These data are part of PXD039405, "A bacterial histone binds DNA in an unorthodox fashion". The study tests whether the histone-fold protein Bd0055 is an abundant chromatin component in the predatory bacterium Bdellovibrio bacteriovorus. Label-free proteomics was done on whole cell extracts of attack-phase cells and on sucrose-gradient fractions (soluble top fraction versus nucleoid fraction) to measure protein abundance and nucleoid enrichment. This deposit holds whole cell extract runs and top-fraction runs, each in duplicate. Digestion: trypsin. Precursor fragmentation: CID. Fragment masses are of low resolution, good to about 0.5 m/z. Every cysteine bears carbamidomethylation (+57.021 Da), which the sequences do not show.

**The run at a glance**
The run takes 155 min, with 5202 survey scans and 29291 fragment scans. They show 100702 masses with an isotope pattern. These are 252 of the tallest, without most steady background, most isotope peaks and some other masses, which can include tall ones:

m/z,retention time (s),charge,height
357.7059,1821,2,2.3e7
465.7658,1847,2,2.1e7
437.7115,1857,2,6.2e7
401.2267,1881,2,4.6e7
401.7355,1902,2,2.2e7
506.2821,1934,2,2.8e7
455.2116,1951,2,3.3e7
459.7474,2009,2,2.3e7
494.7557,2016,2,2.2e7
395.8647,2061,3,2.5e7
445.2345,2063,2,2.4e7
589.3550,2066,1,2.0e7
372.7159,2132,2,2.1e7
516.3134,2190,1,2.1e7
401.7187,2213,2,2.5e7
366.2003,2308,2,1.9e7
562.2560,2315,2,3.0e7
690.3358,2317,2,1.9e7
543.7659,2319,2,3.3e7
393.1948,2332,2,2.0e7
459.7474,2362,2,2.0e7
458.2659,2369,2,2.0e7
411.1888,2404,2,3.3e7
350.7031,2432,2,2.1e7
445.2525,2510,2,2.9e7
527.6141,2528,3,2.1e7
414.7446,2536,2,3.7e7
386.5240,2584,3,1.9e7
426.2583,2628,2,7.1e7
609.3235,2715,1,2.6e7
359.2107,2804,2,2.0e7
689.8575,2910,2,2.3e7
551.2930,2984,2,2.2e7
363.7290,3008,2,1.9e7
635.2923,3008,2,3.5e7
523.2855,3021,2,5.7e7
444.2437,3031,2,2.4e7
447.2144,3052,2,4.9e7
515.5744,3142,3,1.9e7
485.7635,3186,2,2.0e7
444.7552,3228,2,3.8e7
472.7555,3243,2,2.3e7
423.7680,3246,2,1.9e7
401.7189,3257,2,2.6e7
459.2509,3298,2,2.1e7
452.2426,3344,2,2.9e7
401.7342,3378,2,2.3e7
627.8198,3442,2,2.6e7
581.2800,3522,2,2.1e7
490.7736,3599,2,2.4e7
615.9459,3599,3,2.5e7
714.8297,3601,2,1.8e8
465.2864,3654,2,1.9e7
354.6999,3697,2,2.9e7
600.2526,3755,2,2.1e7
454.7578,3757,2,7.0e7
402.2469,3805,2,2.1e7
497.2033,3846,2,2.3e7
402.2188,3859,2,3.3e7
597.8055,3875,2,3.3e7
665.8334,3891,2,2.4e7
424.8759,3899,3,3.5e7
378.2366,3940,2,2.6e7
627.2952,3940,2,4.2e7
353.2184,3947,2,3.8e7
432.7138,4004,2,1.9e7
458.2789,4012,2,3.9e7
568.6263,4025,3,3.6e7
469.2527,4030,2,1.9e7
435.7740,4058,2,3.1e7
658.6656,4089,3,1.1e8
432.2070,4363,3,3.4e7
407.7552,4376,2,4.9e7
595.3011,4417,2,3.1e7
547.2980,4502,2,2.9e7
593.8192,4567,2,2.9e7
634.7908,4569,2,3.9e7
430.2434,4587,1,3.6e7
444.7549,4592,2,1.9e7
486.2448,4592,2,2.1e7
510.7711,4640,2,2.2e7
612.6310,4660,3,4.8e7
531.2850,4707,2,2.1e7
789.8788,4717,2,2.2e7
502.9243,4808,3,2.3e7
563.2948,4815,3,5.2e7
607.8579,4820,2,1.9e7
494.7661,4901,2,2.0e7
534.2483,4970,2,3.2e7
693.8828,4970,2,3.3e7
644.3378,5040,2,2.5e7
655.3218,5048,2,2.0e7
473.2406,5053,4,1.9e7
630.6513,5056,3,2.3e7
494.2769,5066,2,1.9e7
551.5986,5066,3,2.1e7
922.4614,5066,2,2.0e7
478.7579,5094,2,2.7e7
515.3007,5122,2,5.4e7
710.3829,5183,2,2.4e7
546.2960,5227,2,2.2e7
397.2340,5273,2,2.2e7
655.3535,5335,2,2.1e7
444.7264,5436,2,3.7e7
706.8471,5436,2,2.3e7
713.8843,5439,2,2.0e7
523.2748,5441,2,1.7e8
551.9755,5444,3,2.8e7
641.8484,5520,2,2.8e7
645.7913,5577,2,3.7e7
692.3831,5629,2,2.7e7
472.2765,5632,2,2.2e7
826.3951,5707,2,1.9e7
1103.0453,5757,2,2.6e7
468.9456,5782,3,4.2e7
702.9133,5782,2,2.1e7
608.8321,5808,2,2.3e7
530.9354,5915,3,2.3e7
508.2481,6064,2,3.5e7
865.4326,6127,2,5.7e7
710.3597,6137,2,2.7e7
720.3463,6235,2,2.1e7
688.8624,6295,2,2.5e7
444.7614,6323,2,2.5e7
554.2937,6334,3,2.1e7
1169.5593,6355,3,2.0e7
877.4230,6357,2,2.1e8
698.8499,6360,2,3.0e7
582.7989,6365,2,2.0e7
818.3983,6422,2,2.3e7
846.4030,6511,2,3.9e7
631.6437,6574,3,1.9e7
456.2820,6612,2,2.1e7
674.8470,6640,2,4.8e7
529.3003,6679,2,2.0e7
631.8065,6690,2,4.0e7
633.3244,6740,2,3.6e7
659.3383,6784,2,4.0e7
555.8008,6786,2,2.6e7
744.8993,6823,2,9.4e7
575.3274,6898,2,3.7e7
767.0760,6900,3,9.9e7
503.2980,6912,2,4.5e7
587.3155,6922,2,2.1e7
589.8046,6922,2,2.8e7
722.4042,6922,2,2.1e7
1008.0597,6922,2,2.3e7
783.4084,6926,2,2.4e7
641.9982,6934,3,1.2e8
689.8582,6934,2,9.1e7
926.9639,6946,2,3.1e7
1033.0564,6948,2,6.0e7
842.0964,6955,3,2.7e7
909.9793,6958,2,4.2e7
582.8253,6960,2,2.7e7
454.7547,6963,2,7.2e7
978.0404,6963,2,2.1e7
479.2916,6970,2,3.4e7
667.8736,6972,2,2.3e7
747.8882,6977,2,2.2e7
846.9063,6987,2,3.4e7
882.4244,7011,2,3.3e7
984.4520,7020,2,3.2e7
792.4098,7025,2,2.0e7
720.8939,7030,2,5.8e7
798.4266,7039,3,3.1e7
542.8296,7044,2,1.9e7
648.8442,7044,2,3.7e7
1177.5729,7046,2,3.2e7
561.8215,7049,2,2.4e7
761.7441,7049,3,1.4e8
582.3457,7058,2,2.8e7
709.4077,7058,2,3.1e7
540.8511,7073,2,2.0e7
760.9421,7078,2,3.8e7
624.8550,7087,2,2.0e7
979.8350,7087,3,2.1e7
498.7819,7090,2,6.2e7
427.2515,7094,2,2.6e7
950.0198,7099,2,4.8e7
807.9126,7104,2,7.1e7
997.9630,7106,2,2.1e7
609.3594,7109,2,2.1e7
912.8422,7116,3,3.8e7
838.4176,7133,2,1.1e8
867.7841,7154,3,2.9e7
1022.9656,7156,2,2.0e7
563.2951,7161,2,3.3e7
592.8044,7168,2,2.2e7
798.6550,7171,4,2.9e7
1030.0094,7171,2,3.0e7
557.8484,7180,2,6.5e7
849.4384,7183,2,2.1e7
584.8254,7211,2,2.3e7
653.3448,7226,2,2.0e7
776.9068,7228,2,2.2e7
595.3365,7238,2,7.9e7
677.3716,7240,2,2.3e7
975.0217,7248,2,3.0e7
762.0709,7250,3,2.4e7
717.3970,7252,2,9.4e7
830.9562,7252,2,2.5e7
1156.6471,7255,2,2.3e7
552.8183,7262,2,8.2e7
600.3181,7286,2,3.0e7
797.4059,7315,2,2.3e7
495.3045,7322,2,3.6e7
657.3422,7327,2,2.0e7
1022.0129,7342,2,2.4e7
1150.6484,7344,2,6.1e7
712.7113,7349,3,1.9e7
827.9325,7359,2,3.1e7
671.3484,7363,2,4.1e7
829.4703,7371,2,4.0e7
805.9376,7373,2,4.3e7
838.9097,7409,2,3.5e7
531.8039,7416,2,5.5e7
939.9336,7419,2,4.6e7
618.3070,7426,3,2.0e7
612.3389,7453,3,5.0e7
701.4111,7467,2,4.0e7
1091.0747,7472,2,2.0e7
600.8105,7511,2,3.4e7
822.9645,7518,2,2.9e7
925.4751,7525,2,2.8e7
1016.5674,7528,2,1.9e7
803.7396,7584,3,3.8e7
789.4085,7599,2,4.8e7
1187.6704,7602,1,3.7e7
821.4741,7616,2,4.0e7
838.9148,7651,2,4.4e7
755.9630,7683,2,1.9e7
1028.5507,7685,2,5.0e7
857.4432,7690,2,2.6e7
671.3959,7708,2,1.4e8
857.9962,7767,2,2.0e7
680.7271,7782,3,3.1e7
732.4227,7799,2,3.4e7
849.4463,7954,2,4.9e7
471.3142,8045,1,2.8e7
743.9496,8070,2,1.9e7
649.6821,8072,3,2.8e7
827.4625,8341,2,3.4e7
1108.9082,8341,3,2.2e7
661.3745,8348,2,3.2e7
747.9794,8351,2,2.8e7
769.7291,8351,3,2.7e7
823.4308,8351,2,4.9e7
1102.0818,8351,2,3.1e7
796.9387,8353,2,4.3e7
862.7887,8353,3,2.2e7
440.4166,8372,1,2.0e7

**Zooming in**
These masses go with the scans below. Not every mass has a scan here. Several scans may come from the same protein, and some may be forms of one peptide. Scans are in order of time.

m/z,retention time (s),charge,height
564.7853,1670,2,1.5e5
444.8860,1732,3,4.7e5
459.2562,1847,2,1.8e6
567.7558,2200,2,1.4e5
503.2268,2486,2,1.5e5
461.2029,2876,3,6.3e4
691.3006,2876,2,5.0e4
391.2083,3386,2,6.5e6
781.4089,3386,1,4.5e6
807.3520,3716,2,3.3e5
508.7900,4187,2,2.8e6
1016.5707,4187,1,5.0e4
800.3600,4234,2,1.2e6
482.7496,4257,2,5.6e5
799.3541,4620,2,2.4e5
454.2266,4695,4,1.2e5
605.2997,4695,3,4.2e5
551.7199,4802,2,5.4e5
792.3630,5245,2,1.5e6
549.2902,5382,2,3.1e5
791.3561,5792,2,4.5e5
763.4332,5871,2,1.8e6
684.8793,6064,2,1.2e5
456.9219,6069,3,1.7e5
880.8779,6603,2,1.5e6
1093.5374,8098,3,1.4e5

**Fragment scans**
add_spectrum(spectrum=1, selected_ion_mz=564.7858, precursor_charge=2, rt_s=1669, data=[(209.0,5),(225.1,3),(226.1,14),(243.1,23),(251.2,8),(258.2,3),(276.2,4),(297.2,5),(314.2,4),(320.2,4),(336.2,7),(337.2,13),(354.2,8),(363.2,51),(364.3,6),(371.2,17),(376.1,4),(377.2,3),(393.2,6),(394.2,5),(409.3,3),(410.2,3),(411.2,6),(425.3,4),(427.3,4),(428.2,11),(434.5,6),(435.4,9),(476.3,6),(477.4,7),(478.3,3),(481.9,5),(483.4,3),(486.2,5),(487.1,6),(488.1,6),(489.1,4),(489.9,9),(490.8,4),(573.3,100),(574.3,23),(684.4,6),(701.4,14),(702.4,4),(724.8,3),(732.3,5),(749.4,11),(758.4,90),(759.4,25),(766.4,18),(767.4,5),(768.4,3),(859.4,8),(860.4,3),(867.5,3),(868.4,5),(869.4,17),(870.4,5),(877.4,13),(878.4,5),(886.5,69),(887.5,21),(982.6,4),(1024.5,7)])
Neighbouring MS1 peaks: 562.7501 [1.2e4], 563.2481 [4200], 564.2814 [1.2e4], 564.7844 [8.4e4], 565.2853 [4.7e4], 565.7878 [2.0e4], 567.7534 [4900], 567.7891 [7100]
Annotation: 225.1: b2-H2O | 226.1: b2-NH3 | 243.1: b2 | 258.2: y2-H2O | 276.2: y2 | 354.2: b3-NH3 | 363.2: y3 | 364.3: y3 iso1 | 371.2: b3 | 410.2: b4-H2O | 411.2: b4-NH3 | 428.2: b4 | 476.3: y4 | 573.3: y5 | 574.3: y5 iso1 | 684.4: y6-NH3 | 701.4: y6 | 702.4: y6 iso1 | 749.4: b7-NH3 | 758.4: y7 | 759.4: y7 iso1 | 766.4: b7 | 767.4: b7 iso1 | 868.4: y8-H2O | 869.4: y8-NH3 | 870.4: y8-NH3 iso1 | 886.5: y8 | 887.5: y8 iso1 | 982.6: b9
Sequence: NQQGQPISEK
Confidence: 99%
Protein: Uncharacterized protein (Bd0334, Q6MQW8)

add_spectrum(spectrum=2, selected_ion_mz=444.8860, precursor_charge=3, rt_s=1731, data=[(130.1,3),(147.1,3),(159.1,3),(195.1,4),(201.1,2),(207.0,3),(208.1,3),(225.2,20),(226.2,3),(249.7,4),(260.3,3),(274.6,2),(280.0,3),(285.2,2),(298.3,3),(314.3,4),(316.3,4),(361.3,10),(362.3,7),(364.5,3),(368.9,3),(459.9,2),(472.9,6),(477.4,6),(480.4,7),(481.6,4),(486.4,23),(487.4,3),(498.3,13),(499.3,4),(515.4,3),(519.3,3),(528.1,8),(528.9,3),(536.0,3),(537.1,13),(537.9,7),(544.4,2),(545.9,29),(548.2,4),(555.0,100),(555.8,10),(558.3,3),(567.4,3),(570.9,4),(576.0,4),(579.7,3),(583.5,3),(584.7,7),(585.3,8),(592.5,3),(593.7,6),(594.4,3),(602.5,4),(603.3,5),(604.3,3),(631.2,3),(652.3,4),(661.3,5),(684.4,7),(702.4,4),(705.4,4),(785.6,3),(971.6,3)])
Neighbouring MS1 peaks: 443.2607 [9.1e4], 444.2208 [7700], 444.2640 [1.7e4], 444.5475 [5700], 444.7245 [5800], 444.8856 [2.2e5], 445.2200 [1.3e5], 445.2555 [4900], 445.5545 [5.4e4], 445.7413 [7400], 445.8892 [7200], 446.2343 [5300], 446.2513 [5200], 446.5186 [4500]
Annotation: 130.1: y1-NH3 | 147.1: y1 | 159.1: immonium W | 225.2: b2 | 260.3: y2 | 274.6: b5++ | 361.3: y3 | 486.4: y8++ | 498.3: y4 | 499.3: y4 iso1 | 537.1: b9++ | 545.9: y9-H2O++ | 548.2: b5 | 555.0: y9++ | 684.4: y5 | 785.6: y6 | 971.6: y8
Sequence: SHHGETWHTLK
Confidence: 99%
Protein: Uncharacterized protein (Bd0334, Q6MQW8)

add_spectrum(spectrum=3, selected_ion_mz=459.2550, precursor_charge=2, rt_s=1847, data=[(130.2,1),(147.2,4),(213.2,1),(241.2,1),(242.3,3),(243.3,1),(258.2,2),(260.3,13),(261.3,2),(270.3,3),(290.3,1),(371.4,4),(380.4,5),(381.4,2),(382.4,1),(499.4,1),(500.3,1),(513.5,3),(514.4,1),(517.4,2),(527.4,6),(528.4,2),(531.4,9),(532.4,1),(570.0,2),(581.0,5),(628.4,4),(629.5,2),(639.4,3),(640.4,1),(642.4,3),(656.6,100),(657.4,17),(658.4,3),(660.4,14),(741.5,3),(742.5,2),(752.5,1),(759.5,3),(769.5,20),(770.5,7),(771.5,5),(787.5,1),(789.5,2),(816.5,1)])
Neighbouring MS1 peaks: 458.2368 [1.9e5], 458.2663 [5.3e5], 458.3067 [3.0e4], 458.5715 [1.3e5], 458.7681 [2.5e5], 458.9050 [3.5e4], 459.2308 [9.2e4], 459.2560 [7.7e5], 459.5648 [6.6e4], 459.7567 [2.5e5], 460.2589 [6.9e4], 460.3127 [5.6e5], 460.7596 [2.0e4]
Annotation: 147.2: y1 | 380.4: y6++ | 500.3: b5 | 513.5: y4-H2O | 531.4: y4 | 532.4: y4 iso1 | 628.4: a6 | 639.4: b6-NH3 | 640.4: b6-NH3 iso1 | 642.4: y5-H2O | 656.6: b6 | 657.4: b6 iso1 | 660.4: y5 | 741.5: y6-H2O | 759.5: y6 | 771.5: b7
Sequence: TGVELRDK
Confidence: 99%
Protein: Lipid/polyisoprenoid-binding YceI-like domain-containing protein (Bd2527, Q6MK83)

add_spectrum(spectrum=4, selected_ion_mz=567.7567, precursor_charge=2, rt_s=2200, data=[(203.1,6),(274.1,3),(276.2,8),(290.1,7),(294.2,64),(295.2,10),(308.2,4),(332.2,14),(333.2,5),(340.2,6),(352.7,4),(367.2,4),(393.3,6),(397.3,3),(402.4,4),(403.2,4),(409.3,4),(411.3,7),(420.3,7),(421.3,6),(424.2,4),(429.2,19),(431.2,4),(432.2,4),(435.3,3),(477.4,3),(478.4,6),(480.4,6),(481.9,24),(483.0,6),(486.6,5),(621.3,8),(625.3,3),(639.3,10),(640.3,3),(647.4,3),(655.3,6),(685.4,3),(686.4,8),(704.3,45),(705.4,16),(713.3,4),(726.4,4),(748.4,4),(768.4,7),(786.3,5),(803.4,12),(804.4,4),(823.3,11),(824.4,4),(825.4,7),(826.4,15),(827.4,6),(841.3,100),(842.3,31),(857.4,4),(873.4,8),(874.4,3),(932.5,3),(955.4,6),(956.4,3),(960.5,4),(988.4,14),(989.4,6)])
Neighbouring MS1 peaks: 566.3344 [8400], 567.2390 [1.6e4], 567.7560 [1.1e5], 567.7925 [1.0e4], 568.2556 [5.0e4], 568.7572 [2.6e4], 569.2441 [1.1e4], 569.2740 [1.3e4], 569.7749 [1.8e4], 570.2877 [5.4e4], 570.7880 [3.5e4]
Annotation: 203.1: b2 | 276.2: y2-H2O | 294.2: y2 | 332.2: b3 | 409.3: y3 | 431.2: b4 | 480.4: y4 | 655.3: b6 | 686.4: y6-H2O | 704.3: y6 | 705.4: y6 iso1 | 726.4: b7 | 803.4: y7 | 804.4: y7 iso1 | 823.3: b8-H2O | 824.4: b8-H2O iso1 | 841.3: b8 | 842.3: b8 iso1 | 932.5: y8 | 988.4: b9 | 989.4: b9 iso1
Sequence: SDEVHSADFK
Confidence: 99%
Protein: DUF429 domain-containing protein (Bd1028, Q6MP38)

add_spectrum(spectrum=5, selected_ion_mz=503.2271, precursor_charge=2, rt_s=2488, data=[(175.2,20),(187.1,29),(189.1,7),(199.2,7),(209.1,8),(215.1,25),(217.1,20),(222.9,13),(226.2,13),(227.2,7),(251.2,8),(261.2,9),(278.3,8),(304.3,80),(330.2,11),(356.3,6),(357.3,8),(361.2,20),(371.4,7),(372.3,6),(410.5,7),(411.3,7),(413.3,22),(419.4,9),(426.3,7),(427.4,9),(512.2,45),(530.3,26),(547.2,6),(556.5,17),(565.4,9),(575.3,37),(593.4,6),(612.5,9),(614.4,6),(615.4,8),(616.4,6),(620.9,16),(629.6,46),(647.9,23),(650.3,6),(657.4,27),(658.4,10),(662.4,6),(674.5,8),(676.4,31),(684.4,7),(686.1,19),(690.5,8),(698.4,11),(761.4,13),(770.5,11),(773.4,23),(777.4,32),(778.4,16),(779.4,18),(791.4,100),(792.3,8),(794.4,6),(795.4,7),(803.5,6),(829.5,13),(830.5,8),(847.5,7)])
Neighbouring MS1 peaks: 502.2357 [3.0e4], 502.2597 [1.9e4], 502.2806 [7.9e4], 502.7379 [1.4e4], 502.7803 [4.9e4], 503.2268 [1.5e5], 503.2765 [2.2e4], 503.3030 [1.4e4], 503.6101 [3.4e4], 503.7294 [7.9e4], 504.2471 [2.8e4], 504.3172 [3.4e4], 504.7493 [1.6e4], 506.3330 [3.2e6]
Annotation: 175.2: y1 | 187.1: a2 | 215.1: b2 | 304.3: y2 | 330.2: b3 | 413.3: b4-H2O | 419.4: y3 | 512.2: b5-H2O | 530.3: b5 | 575.3: y5 | 676.4: y6 | 684.4: b7-H2O | 773.4: y7-H2O | 791.4: y7 | 792.3: y7 iso1
Sequence: DVDTVGDER
Confidence: 99%
Protein: Uncharacterized protein (Bd0334, Q6MQW8)

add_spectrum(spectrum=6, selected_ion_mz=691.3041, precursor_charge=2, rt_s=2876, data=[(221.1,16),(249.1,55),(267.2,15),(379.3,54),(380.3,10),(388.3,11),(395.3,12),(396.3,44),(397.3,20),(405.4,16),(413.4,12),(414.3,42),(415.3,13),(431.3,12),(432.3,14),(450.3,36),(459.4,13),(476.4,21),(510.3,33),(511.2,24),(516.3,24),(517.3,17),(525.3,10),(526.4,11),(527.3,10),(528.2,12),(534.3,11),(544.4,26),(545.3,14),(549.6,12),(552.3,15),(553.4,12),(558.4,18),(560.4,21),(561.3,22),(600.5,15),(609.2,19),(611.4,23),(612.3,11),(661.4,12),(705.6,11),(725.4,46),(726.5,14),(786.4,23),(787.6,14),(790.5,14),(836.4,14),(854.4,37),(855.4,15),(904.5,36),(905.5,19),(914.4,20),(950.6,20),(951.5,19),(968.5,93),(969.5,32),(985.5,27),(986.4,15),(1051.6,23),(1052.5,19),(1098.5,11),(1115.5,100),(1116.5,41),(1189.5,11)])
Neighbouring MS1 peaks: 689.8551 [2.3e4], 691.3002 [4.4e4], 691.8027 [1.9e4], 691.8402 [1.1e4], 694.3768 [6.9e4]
Annotation: 249.1: b2-H2O | 267.2: b2 | 379.3: y3 | 380.3: y3 iso1 | 396.3: b3-H2O | 414.3: b3 | 415.3: b3 iso1 | 432.3: y4-H2O | 450.3: y4 | 510.3: b4-H2O | 528.2: b4 | 558.4: y9++ | 561.3: y5-NH3 | 725.4: y6 | 726.5: y6 iso1 | 786.4: b6-H2O | 836.4: y7-H2O | 854.4: y7 | 855.4: y7 iso1 | 914.4: b7-H2O | 968.5: y8 | 969.5: y8 iso1 | 985.5: b8-H2O | 1115.5: y9 | 1116.5: y9 iso1 | 1189.5: b10-H2O
Sequence: EHFNEM[+15.9949]QAGFR
Confidence: 99%
Protein: Uncharacterized protein (Bd0334, Q6MQW8)

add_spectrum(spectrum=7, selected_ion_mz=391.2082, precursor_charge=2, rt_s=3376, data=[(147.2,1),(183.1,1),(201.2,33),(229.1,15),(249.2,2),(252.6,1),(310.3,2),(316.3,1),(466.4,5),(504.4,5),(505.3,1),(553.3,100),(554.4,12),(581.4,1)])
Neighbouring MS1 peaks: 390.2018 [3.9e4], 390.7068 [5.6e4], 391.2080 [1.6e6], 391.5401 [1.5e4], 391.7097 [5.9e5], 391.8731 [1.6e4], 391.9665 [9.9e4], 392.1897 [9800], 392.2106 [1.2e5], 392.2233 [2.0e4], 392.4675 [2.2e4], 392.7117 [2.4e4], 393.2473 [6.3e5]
Annotation: 147.2: y1 | 201.2: a2 | 229.1: b2 | 310.3: y2 | 466.4: y4 | 553.3: y5 | 554.4: y5 iso1
Sequence: DISGVYK
Confidence: 95%
Protein: Lipid/polyisoprenoid-binding YceI-like domain-containing protein (Bd2527, Q6MK83)

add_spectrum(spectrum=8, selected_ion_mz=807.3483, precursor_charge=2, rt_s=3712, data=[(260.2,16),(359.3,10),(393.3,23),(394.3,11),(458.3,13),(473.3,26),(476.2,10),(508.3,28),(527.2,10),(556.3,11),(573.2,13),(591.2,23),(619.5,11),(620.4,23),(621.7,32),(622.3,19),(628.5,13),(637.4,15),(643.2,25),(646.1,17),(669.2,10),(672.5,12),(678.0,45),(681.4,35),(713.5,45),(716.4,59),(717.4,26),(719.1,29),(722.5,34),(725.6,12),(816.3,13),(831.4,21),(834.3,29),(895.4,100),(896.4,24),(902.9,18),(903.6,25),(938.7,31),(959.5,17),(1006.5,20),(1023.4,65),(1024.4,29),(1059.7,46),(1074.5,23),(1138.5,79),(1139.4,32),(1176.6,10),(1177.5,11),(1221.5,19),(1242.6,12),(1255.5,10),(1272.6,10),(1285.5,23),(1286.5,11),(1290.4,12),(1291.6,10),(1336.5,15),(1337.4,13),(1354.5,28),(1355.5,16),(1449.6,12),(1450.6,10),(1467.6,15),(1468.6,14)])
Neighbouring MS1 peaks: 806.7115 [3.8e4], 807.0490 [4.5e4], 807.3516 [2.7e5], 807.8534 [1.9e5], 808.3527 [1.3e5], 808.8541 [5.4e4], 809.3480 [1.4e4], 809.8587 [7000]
Annotation: 260.2: y2 | 359.3: y3 | 473.3: y4 | 476.2: b5 | 573.2: b6-H2O | 591.2: b6 | 620.4: y5 | 643.2: y10++ | 713.5: y12-H2O++ | 722.5: y12++ | 816.3: b8-H2O | 834.3: b8 | 895.4: y7 | 896.4: y7 iso1 | 1006.5: y8-NH3 | 1023.4: y8 | 1024.4: y8 iso1 | 1138.5: y9 | 1139.4: y9 iso1 | 1255.5: b11 | 1285.5: y10 | 1286.5: y10 iso1 | 1336.5: b12-H2O | 1354.5: b12 | 1355.5: b12 iso1 | 1449.6: b13-H2O | 1450.6: b13-H2O iso1 | 1467.6: b13 | 1468.6: b13 iso1
Sequence: LGGTM[+15.9949]DQDCM[+15.9949]NVLK
Confidence: 99%
Protein: Dihydrolipoyl dehydrogenase (lpdA, Q6MJP0)

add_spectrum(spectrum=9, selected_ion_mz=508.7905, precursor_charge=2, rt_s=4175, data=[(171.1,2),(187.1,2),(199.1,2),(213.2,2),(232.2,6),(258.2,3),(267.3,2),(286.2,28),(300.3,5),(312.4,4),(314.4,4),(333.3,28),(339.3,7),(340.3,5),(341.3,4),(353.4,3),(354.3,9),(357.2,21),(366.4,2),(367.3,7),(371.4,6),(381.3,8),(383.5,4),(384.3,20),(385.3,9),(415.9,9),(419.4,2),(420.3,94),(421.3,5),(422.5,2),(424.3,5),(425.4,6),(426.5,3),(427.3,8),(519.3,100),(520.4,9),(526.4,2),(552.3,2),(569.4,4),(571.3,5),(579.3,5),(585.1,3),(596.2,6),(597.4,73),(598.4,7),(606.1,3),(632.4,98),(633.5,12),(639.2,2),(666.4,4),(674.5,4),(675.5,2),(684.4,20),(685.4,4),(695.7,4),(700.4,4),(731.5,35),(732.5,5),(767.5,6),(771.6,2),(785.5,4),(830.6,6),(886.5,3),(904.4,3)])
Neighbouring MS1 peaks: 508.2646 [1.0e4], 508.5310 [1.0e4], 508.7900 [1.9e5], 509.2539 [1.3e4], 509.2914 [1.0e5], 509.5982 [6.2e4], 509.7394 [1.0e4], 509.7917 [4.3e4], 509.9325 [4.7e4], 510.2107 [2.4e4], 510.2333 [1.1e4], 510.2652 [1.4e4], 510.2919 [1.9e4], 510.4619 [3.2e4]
Annotation: 187.1: b2 | 232.2: y2 | 258.2: a3 | 286.2: b3 | 333.3: y3 | 357.2: a4 | 367.3: b4-H2O | 385.3: b4 | 415.9: y8++ | 420.3: y4 | 421.3: y4 iso1 | 519.3: y5 | 520.4: y5 iso1 | 569.4: a6 | 597.4: b6 | 598.4: b6 iso1 | 632.4: y6 | 633.5: y6 iso1 | 666.4: b7-H2O | 684.4: b7 | 685.4: b7 iso1 | 731.5: y7 | 732.5: y7 iso1 | 767.5: b8-H2O | 785.5: b8 | 830.6: y8
Sequence: ADVVLVSTGR
Confidence: 99%
Protein: Dihydrolipoyl dehydrogenase (lpdA, Q6MJP0)

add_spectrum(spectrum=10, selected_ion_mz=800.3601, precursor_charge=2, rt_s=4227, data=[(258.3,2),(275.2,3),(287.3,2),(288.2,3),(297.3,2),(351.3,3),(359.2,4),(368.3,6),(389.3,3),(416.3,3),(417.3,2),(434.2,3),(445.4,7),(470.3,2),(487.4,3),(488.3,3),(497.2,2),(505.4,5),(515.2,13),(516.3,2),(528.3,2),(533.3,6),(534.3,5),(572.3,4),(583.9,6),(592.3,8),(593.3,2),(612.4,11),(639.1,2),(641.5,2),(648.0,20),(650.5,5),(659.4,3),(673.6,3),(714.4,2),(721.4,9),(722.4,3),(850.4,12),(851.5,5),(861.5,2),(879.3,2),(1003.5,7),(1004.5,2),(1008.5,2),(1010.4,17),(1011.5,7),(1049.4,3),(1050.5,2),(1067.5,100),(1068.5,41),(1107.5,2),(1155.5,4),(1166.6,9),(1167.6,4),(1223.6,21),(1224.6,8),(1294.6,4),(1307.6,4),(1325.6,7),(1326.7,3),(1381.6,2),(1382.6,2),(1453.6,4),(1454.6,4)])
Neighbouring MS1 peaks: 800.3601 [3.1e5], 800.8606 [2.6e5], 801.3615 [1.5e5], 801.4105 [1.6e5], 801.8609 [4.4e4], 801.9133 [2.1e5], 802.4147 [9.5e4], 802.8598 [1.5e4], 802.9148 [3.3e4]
Annotation: 258.3: y2-NH3 | 275.2: y2 | 288.2: b3-H2O | 359.2: b4-H2O | 416.3: b5-H2O | 434.2: b5 | 445.4: y4 | 515.2: b6-H2O | 533.3: b6 | 572.3: b7-H2O | 583.9: y10++ | 592.3: y5 | 593.3: y5 iso1 | 612.4: y11++ | 648.0: y12++ | 721.4: y6 | 850.4: y7 | 861.5: b9-H2O | 1008.5: b10 | 1010.4: y8 | 1011.5: y8 iso1 | 1049.4: y9-H2O | 1067.5: y9 | 1068.5: y9 iso1 | 1155.5: b11 | 1166.6: y10 | 1167.6: y10 iso1 | 1223.6: y11 | 1224.6: y11 iso1 | 1294.6: y12 | 1307.6: b13-H2O | 1325.6: b13 | 1326.7: b13 iso1 | 1381.6: y13 | 1382.6: y13 iso1 | 1453.6: b14 | 1454.6: b14 iso1
Sequence: AFSAGVGCEEM[+15.9949]GIQK
Confidence: 99%
Protein: Dihydrolipoyl dehydrogenase (lpdA, Q6MJP0)

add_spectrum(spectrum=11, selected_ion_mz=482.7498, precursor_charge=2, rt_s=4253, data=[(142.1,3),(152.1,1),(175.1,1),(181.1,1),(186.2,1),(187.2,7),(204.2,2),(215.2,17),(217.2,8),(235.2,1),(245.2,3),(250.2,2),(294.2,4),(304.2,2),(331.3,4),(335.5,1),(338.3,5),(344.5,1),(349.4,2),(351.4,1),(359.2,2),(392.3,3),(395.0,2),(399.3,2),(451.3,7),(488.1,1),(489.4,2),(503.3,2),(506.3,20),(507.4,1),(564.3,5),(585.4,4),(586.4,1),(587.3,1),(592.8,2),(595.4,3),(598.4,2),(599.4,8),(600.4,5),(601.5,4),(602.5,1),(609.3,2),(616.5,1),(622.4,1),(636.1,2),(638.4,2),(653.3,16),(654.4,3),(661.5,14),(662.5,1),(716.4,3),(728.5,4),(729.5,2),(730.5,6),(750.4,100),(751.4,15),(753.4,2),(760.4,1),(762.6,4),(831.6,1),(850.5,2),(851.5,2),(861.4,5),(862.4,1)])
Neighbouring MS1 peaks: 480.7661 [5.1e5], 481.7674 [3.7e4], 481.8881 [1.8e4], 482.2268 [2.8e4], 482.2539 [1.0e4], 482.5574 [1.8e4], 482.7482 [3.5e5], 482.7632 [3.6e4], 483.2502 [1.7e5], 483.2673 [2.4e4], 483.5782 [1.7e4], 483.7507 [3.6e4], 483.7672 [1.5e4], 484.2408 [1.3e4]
Annotation: 204.2: y2 | 215.2: b2 | 294.2: b3-H2O | 392.3: y4 | 506.3: y5 | 507.4: y5 iso1 | 653.3: y6 | 654.4: y6 iso1 | 750.4: y7 | 751.4: y7 iso1
Sequence: ITPFNGMGK
Confidence: 99%
Protein: Dihydrolipoyl dehydrogenase (lpdA, Q6MJP0)

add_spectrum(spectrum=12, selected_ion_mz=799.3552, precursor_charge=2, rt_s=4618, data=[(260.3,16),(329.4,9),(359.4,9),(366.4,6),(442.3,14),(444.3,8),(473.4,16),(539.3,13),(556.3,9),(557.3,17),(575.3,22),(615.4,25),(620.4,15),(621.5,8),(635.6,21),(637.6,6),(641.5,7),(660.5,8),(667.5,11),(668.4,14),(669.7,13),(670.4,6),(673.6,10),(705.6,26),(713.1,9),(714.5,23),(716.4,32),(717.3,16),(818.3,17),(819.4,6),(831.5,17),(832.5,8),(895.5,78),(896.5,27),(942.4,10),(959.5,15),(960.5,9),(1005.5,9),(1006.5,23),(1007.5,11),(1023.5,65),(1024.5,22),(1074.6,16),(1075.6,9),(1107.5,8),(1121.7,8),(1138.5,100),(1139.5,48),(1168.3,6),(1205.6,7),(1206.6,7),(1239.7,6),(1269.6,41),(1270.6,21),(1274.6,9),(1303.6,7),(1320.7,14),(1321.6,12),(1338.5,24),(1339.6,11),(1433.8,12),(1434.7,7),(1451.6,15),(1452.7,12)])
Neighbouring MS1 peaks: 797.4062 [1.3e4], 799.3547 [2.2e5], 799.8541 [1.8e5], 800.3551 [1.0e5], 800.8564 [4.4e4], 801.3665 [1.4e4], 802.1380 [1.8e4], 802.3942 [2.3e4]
Against scan 8, this peptide measures about 15.99 Da lighter. Shared peaks include that scan's y2, y3, y4, y5, y7, y8 and y9. Shifted by that mass: scan 8's b6 to 575.3, b8 to 818.3, b12 to 1338.5, b13 to 1451.6, y10 to 1269.6.
Annotation: 260.3: y2 | 329.4: b4 | 359.4: y3 | 442.3: b5-H2O | 473.4: y4 | 557.3: b6-H2O | 575.3: b6 | 620.4: y5 | 621.5: y5 iso1 | 635.6: y10++ | 714.5: y12++ | 818.3: b8 | 819.4: b8 iso1 | 895.5: y7 | 896.5: y7 iso1 | 1005.5: y8-H2O | 1023.5: y8 | 1024.5: y8 iso1 | 1107.5: b10-H2O | 1138.5: y9 | 1139.5: y9 iso1 | 1269.6: y10 | 1270.6: y10 iso1 | 1338.5: b12 | 1339.6: b12 iso1 | 1451.6: b13 | 1452.7: b13 iso1
Sequence: LGGTMDQDCM[+15.9949]NVLK
Confidence: 99%
Protein: Dihydrolipoyl dehydrogenase (lpdA, Q6MJP0)

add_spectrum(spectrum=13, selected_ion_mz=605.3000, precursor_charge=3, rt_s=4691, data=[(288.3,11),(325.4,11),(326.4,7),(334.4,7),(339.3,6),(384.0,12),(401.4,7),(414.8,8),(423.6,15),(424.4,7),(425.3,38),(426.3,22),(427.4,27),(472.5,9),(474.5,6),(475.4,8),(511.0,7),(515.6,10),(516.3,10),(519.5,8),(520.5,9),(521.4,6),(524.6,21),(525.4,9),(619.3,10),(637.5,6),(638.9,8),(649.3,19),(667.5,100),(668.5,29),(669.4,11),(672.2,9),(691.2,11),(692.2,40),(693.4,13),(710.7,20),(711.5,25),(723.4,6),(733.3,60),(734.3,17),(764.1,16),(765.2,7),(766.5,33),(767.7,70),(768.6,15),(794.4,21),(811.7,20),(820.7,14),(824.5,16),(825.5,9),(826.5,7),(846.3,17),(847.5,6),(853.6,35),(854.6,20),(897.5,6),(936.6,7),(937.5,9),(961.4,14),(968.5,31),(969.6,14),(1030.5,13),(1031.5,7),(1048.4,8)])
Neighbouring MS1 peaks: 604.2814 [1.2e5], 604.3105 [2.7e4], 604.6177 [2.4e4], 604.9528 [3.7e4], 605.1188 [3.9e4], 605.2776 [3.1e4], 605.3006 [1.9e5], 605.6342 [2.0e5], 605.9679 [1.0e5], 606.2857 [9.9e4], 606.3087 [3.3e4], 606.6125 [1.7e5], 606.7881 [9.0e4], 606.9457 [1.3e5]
Annotation: 288.3: y2 | 334.4: y5++ | 384.0: y6++ | 414.8: b7-H2O++ | 423.6: b7++ | 425.3: y3 | 427.4: y7++ | 524.6: b9++ | 619.3: b5 | 638.9: b11++ | 667.5: y5 | 668.5: y5 iso1 | 711.5: y12-H2O++ | 733.3: b6 | 734.3: b6 iso1 | 764.1: b13++ | 766.5: y6 | 811.7: b14-H2O++ | 820.7: b14++ or y14-H2O++ | 846.3: b7 | 847.5: b7 iso1 | 853.6: y7 | 854.6: y7 iso1 | 961.4: b8 | 968.5: y8 | 969.6: y8 iso1 | 1030.5: b9-H2O | 1048.4: b9
Sequence: RM[+15.9949]ADENLDSVEIHLR
Confidence: 99%
Protein: HAMP domain-containing protein (Bd2998, Q6MIZ6)

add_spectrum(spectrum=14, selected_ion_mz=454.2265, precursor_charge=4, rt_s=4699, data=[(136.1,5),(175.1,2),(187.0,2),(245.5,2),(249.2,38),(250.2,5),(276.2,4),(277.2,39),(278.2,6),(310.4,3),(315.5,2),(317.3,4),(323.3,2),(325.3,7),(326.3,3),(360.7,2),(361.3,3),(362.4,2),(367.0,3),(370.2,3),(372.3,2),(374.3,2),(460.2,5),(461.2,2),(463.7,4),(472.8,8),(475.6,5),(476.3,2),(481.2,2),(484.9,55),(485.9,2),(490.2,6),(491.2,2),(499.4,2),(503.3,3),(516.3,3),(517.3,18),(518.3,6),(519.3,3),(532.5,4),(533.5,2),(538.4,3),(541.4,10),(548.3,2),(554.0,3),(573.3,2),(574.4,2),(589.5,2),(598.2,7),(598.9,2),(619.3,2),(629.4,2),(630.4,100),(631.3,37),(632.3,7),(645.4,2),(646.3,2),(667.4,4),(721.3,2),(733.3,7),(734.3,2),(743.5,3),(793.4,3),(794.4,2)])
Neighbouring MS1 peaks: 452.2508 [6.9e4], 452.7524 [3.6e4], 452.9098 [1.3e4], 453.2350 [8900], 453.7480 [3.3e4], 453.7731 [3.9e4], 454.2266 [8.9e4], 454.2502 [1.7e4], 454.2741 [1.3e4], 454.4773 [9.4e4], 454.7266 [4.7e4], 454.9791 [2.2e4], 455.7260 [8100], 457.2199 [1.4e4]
Same neutral mass as scan 13, at another charge and at about the same time. Shared peaks include that scan's b5, b6 and y5.
Annotation: 175.1: y1 | 276.2: a2 | 484.9: y8++ | 490.2: b4 | 491.2: b4 iso1 | 538.4: y4 | 541.4: y9++ | 619.3: b5 | 667.4: y5 | 733.3: b6 | 734.3: b6 iso1
Sequence: RM[+15.9949]ADENLDSVEIHLR
Confidence: 98%
Protein: HAMP domain-containing protein (Bd2998, Q6MIZ6)

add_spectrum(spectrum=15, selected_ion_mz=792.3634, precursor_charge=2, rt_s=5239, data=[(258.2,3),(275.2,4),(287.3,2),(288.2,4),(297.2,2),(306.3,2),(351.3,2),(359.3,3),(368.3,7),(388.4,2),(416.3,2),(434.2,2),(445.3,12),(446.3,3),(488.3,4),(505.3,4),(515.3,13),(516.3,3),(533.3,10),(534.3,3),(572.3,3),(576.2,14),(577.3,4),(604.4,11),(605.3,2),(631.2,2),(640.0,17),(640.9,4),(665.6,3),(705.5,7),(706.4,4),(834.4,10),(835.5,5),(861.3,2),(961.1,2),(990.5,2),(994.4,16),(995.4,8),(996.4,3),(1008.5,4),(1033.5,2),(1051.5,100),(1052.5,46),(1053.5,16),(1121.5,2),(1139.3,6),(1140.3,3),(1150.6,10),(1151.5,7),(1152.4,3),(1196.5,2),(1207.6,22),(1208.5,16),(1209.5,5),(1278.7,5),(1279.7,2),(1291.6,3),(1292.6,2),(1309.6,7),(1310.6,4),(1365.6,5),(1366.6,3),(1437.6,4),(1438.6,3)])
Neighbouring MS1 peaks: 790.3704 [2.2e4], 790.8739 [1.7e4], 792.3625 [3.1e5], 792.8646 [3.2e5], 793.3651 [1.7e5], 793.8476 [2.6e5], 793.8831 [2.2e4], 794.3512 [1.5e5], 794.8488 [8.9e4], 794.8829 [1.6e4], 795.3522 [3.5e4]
Relative to scan 10, this peptide measures about 15.99 Da lighter. The peaks in common include that scan's b5, b6, b10, y2 and y4. Moved by the same mass: scan 10's b11 to 1139.3, b13 to 1309.6, b14 to 1437.6, y5 to 576.2, y6 to 705.5.
Annotation: 258.2: y2-NH3 | 275.2: y2 | 288.2: b3-H2O | 359.3: b4-H2O | 388.4: y3 | 416.3: b5-H2O | 434.2: b5 | 445.3: y4 | 446.3: y4 iso1 | 505.3: a6 | 515.3: b6-H2O | 516.3: b6-H2O iso1 | 533.3: b6 | 534.3: b6 iso1 | 572.3: b7-H2O | 576.2: y5 | 577.3: y5 iso1 | 604.4: y11++ | 640.0: y12++ | 705.5: y6 | 706.4: y6 iso1 | 834.4: y7 | 835.5: y7 iso1 | 861.3: b9-H2O | 994.4: y8 | 995.4: y8 iso1 | 1008.5: b10 | 1033.5: y9-H2O | 1051.5: y9 | 1052.5: y9 iso1 | 1121.5: b11-H2O | 1139.3: b11 | 1140.3: b11 iso1 | 1150.6: y10 | 1151.5: y10 iso1 | 1196.5: b12 | 1207.6: y11 | 1208.5: y11 iso1 | 1278.7: y12 | 1279.7: y12 iso1 | 1291.6: b13-H2O | 1292.6: b13-H2O iso1 | 1309.6: b13 | 1310.6: b13 iso1 | 1365.6: y13 | 1366.6: y13 iso1 | 1437.6: b14 | 1438.6: b14 iso1
Sequence: AFSAGVGCEEMGIQK
Confidence: 99%
Protein: Dihydrolipoyl dehydrogenase (lpdA, Q6MJP0)

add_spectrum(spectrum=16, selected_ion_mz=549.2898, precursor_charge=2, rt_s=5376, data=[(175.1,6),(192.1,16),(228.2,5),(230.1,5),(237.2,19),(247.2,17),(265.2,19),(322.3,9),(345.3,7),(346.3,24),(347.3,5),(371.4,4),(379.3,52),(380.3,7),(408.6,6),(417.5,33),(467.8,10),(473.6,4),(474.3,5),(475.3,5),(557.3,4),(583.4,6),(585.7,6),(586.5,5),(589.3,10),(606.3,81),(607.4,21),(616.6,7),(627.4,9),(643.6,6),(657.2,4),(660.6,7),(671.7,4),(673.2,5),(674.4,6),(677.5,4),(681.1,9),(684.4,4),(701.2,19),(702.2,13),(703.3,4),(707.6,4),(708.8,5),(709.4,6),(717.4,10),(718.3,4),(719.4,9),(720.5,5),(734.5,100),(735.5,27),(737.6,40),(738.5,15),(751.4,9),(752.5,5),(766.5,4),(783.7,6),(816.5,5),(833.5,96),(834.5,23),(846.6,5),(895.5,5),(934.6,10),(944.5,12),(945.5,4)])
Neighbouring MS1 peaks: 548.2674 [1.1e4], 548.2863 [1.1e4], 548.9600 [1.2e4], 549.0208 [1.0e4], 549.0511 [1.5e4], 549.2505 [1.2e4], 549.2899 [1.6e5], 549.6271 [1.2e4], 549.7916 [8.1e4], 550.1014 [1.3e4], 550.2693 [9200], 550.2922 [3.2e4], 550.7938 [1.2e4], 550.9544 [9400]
Annotation: 175.1: y1 | 237.2: a2 | 247.2: b2-H2O | 265.2: b2 | 322.3: y2 | 346.3: b3-H2O | 379.3: y3 | 380.3: y3 iso1 | 417.5: y7++ | 467.8: y8++ | 589.3: b5-NH3 | 606.3: y5 | 607.4: y5 iso1 | 717.4: y6-NH3 | 718.3: y6-NH3 iso1 | 719.4: b6 | 720.5: b6 iso1 | 734.5: y6 | 735.5: y6 iso1 | 816.5: y7-NH3 | 833.5: y7 | 834.5: y7 iso1 | 895.5: a8 | 934.6: y8
Sequence: YTVQNLGFR
Confidence: 99%
Protein: Sulfatase-modifying factor enzyme-like domain-containing protein (Bd2607, Q6MK09)

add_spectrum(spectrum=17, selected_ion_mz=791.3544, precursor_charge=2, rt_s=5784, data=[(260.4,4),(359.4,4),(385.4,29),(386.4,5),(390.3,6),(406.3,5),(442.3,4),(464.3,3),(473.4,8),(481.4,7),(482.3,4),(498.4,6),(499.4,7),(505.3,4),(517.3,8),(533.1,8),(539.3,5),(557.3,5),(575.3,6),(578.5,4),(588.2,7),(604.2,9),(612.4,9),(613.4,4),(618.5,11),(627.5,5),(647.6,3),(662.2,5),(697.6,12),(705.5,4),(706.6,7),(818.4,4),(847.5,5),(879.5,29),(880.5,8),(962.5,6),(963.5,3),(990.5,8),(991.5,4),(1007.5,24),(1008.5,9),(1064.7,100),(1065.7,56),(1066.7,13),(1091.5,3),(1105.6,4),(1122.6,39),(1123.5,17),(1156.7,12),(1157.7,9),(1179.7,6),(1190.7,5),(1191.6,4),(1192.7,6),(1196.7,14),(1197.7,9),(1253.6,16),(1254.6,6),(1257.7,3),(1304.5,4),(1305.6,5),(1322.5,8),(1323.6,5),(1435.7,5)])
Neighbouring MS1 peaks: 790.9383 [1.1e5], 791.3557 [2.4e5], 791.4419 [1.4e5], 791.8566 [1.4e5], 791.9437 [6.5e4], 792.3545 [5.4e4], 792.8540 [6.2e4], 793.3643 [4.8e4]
Against scan 12, this peptide measures about 16.00 Da lighter. The peaks in common include scan 12's b6, b8, y2, y3 and y4. Moved by the same mass: scan 12's b12 to 1322.5, b13 to 1435.7, y5 to 604.2, y7 to 879.5, y8 to 1007.5.
Annotation: 260.4: y2 | 359.4: y3 | 442.3: b5-H2O | 473.4: y4 | 557.3: b6-H2O | 575.3: b6 | 604.2: y5 | 618.5: y10-H2O++ | 627.5: y10++ | 697.6: y12-H2O++ | 818.4: b8 | 879.5: y7 | 880.5: y7 iso1 | 990.5: y8-NH3 | 991.5: y8-NH3 iso1 | 1007.5: y8 | 1008.5: y8 iso1 | 1091.5: b10-H2O | 1105.6: y9-NH3 | 1122.6: y9 | 1123.5: y9 iso1 | 1253.6: y10 | 1254.6: y10 iso1 | 1304.5: b12-H2O | 1305.6: b12-NH3 | 1322.5: b12 | 1323.6: b12 iso1 | 1435.7: b13
Sequence: LGGTMDQDCMNVLK
Confidence: 99%
Protein: Dihydrolipoyl dehydrogenase (lpdA, Q6MJP0)

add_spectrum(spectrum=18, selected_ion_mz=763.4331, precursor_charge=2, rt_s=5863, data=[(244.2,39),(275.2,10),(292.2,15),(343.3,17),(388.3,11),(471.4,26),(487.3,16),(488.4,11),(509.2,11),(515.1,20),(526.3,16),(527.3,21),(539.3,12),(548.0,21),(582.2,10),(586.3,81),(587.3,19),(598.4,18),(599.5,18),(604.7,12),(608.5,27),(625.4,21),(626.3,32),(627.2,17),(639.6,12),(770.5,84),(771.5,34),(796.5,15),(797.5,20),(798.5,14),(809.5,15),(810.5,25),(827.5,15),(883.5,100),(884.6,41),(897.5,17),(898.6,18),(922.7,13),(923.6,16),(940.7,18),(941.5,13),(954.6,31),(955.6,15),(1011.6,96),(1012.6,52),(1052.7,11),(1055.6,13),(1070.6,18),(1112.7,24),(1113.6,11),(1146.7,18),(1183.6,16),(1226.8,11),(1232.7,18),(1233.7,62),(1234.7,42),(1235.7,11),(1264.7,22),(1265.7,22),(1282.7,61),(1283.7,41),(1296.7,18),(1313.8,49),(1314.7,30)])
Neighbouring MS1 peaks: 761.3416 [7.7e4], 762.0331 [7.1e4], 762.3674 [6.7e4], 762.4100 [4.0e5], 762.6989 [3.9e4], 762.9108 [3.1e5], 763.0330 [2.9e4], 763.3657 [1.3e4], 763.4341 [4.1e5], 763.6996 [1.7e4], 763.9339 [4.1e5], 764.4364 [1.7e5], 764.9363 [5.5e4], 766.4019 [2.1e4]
Annotation: 244.2: y2 | 343.3: y3 | 471.4: y4 | 487.3: a5 | 586.3: y5 | 587.3: y5 iso1 | 625.4: b7-H2O | 626.3: b7-NH3 | 770.5: y7 | 771.5: y7 iso1 | 809.5: b9-H2O | 810.5: b9-NH3 | 827.5: b9 | 883.5: y8 | 884.6: y8 iso1 | 923.6: b10-NH3 | 940.7: b10 | 941.5: b10 iso1 | 954.6: y9 | 955.6: y9 iso1 | 1011.6: y10 | 1012.6: y10 iso1 | 1055.6: b11 | 1112.7: y11 | 1113.6: y11 iso1 | 1183.6: b12 | 1226.8: y12 | 1264.7: b13-H2O | 1265.7: b13-NH3 | 1282.7: b13 | 1283.7: b13 iso1 | 1296.7: y13-NH3 | 1313.8: y13 | 1314.7: y13 iso1
Sequence: IVSNTGALALDQVPK
Confidence: 99%
Protein: Dihydrolipoyl dehydrogenase (lpdA, Q6MJP0)

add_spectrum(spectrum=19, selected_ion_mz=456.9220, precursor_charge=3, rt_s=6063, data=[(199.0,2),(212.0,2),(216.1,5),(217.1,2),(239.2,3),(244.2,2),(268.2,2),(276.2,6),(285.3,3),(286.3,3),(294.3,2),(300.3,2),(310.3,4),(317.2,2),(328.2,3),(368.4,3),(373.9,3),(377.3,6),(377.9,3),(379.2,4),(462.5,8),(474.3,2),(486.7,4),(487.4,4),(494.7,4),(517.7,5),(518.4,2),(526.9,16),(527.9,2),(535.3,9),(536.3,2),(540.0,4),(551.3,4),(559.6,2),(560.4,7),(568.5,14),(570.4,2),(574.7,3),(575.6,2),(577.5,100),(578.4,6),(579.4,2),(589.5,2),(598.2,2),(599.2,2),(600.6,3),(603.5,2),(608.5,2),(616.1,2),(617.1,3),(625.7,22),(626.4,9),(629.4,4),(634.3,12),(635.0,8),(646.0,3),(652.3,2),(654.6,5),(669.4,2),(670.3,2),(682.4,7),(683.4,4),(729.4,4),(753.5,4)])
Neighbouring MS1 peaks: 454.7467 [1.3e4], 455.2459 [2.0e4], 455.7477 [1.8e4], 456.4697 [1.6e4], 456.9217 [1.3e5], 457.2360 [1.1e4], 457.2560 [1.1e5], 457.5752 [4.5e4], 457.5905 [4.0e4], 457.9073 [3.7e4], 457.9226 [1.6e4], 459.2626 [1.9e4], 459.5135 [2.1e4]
Annotation: 216.1: b2 | 317.2: b3 | 462.5: y8++ | 526.9: y9++ | 535.3: y4 | 536.3: y4 iso1 | 568.5: y10-H2O++ | 577.5: y10++ | 625.7: y11-H2O++ or y11-NH3++ | 634.3: y11++ | 682.4: y5 | 683.4: y5 iso1 | 753.5: y6
Sequence: TNTEGIAFLFKK
Confidence: 99%
Protein: Dihydrolipoyl dehydrogenase (lpdA, Q6MJP0)

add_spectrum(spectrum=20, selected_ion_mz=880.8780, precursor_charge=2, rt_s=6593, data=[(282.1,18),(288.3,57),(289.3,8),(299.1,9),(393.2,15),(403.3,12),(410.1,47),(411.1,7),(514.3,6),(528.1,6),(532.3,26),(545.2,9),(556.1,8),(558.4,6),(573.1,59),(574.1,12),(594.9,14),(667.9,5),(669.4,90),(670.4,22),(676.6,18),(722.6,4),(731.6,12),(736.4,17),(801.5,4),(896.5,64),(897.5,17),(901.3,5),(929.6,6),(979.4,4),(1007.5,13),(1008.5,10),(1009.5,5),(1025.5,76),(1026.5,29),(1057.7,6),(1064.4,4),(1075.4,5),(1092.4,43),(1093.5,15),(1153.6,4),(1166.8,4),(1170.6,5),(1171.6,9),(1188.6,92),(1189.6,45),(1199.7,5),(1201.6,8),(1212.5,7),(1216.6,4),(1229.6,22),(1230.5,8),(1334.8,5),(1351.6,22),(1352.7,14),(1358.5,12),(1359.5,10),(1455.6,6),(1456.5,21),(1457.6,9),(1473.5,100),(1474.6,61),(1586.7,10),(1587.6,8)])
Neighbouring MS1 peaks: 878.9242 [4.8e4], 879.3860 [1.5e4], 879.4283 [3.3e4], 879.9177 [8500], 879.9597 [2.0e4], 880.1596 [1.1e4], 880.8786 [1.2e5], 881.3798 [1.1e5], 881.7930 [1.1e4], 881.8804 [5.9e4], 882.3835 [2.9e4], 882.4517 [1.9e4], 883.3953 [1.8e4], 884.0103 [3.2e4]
Annotation: no assignments
Sequence: unidentified

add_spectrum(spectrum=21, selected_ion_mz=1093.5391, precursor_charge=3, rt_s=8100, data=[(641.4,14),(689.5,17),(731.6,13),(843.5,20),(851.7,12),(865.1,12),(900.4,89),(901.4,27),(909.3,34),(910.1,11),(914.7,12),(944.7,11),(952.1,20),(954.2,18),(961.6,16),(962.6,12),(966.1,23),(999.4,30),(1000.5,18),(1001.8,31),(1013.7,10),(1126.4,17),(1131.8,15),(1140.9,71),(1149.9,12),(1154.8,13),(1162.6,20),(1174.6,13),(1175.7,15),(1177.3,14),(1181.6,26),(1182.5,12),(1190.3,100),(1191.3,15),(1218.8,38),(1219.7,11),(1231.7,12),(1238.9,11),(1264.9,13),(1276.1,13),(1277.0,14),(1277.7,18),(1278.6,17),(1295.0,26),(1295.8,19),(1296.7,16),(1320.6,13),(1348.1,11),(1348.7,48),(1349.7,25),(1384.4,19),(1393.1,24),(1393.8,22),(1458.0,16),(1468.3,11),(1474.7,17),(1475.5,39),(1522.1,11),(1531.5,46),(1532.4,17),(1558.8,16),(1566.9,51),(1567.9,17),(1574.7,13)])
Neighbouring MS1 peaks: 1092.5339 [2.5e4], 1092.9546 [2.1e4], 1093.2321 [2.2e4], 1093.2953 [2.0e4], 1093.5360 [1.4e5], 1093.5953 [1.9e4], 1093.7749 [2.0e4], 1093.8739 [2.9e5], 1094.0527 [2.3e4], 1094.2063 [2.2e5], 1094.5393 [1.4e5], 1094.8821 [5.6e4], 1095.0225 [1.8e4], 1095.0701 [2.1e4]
Annotation: no assignments
Sequence: no confident match

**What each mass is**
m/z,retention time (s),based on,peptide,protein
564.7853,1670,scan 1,NQQGQPISEK,Uncharacterized protein (Q6MQW8)
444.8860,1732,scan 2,SHHGETWHTLK,Uncharacterized protein (Q6MQW8)
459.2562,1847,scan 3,TGVELRDK,Lipid/polyisoprenoid-binding YceI-like domain-containing protein (Q6MK83)
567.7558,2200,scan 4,SDEVHSADFK,DUF429 domain-containing protein (Q6MP38)
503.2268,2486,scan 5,DVDTVGDER,Uncharacterized protein (Q6MQW8)
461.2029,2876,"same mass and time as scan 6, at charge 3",EHFNEM[+15.9949]QAGFR,Uncharacterized protein (Q6MQW8)
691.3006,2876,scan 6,EHFNEM[+15.9949]QAGFR,Uncharacterized protein (Q6MQW8)
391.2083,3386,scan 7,DISGVYK,Lipid/polyisoprenoid-binding YceI-like domain-containing protein (Q6MK83)
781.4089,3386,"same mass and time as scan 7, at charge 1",DISGVYK,Lipid/polyisoprenoid-binding YceI-like domain-containing protein (Q6MK83)
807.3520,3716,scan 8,LGGTM[+15.9949]DQDCM[+15.9949]NVLK,lpdA
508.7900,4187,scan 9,ADVVLVSTGR,lpdA
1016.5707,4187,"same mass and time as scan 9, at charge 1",ADVVLVSTGR,lpdA
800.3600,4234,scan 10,AFSAGVGCEEM[+15.9949]GIQK,lpdA
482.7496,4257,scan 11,ITPFNGMGK,lpdA
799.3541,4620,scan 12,LGGTMDQDCM[+15.9949]NVLK,lpdA
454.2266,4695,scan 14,RM[+15.9949]ADENLDSVEIHLR,HAMP domain-containing protein (Q6MIZ6)
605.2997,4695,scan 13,RM[+15.9949]ADENLDSVEIHLR,HAMP domain-containing protein (Q6MIZ6)
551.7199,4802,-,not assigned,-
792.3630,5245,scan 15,AFSAGVGCEEMGIQK,lpdA
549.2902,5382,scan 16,YTVQNLGFR,Sulfatase-modifying factor enzyme-like domain-containing protein (Q6MK09)
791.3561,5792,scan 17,LGGTMDQDCMNVLK,lpdA
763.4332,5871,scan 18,IVSNTGALALDQVPK,lpdA
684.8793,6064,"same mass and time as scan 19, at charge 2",TNTEGIAFLFKK,lpdA
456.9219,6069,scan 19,TNTEGIAFLFKK,lpdA
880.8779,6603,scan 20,not assigned,-
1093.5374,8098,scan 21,not assigned,-

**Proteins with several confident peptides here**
- Scans 1, 2, 5 and 6: 4 peptides of Uncharacterized protein (Bd0334, Q6MQW8). These scans cover residues 289-297, 303-313, 324-334 and 377-386 of its 547 residues.
- Scans 3 and 7: 2 peptides of Lipid/polyisoprenoid-binding YceI-like domain-containing protein (Bd2527, Q6MK83). These scans cover residues 66-73 and 111-117 of its 159 residues.
- Scans 8, 9, 10, 11, 12, 15, 17, 18 and 19: 6 peptides of Dihydrolipoyl dehydrogenase (lpdA, Q6MJP0). These scans cover residues 96-107, 110-118, 163-177, 211-224, 267-276 and 278-292 of its 469 residues.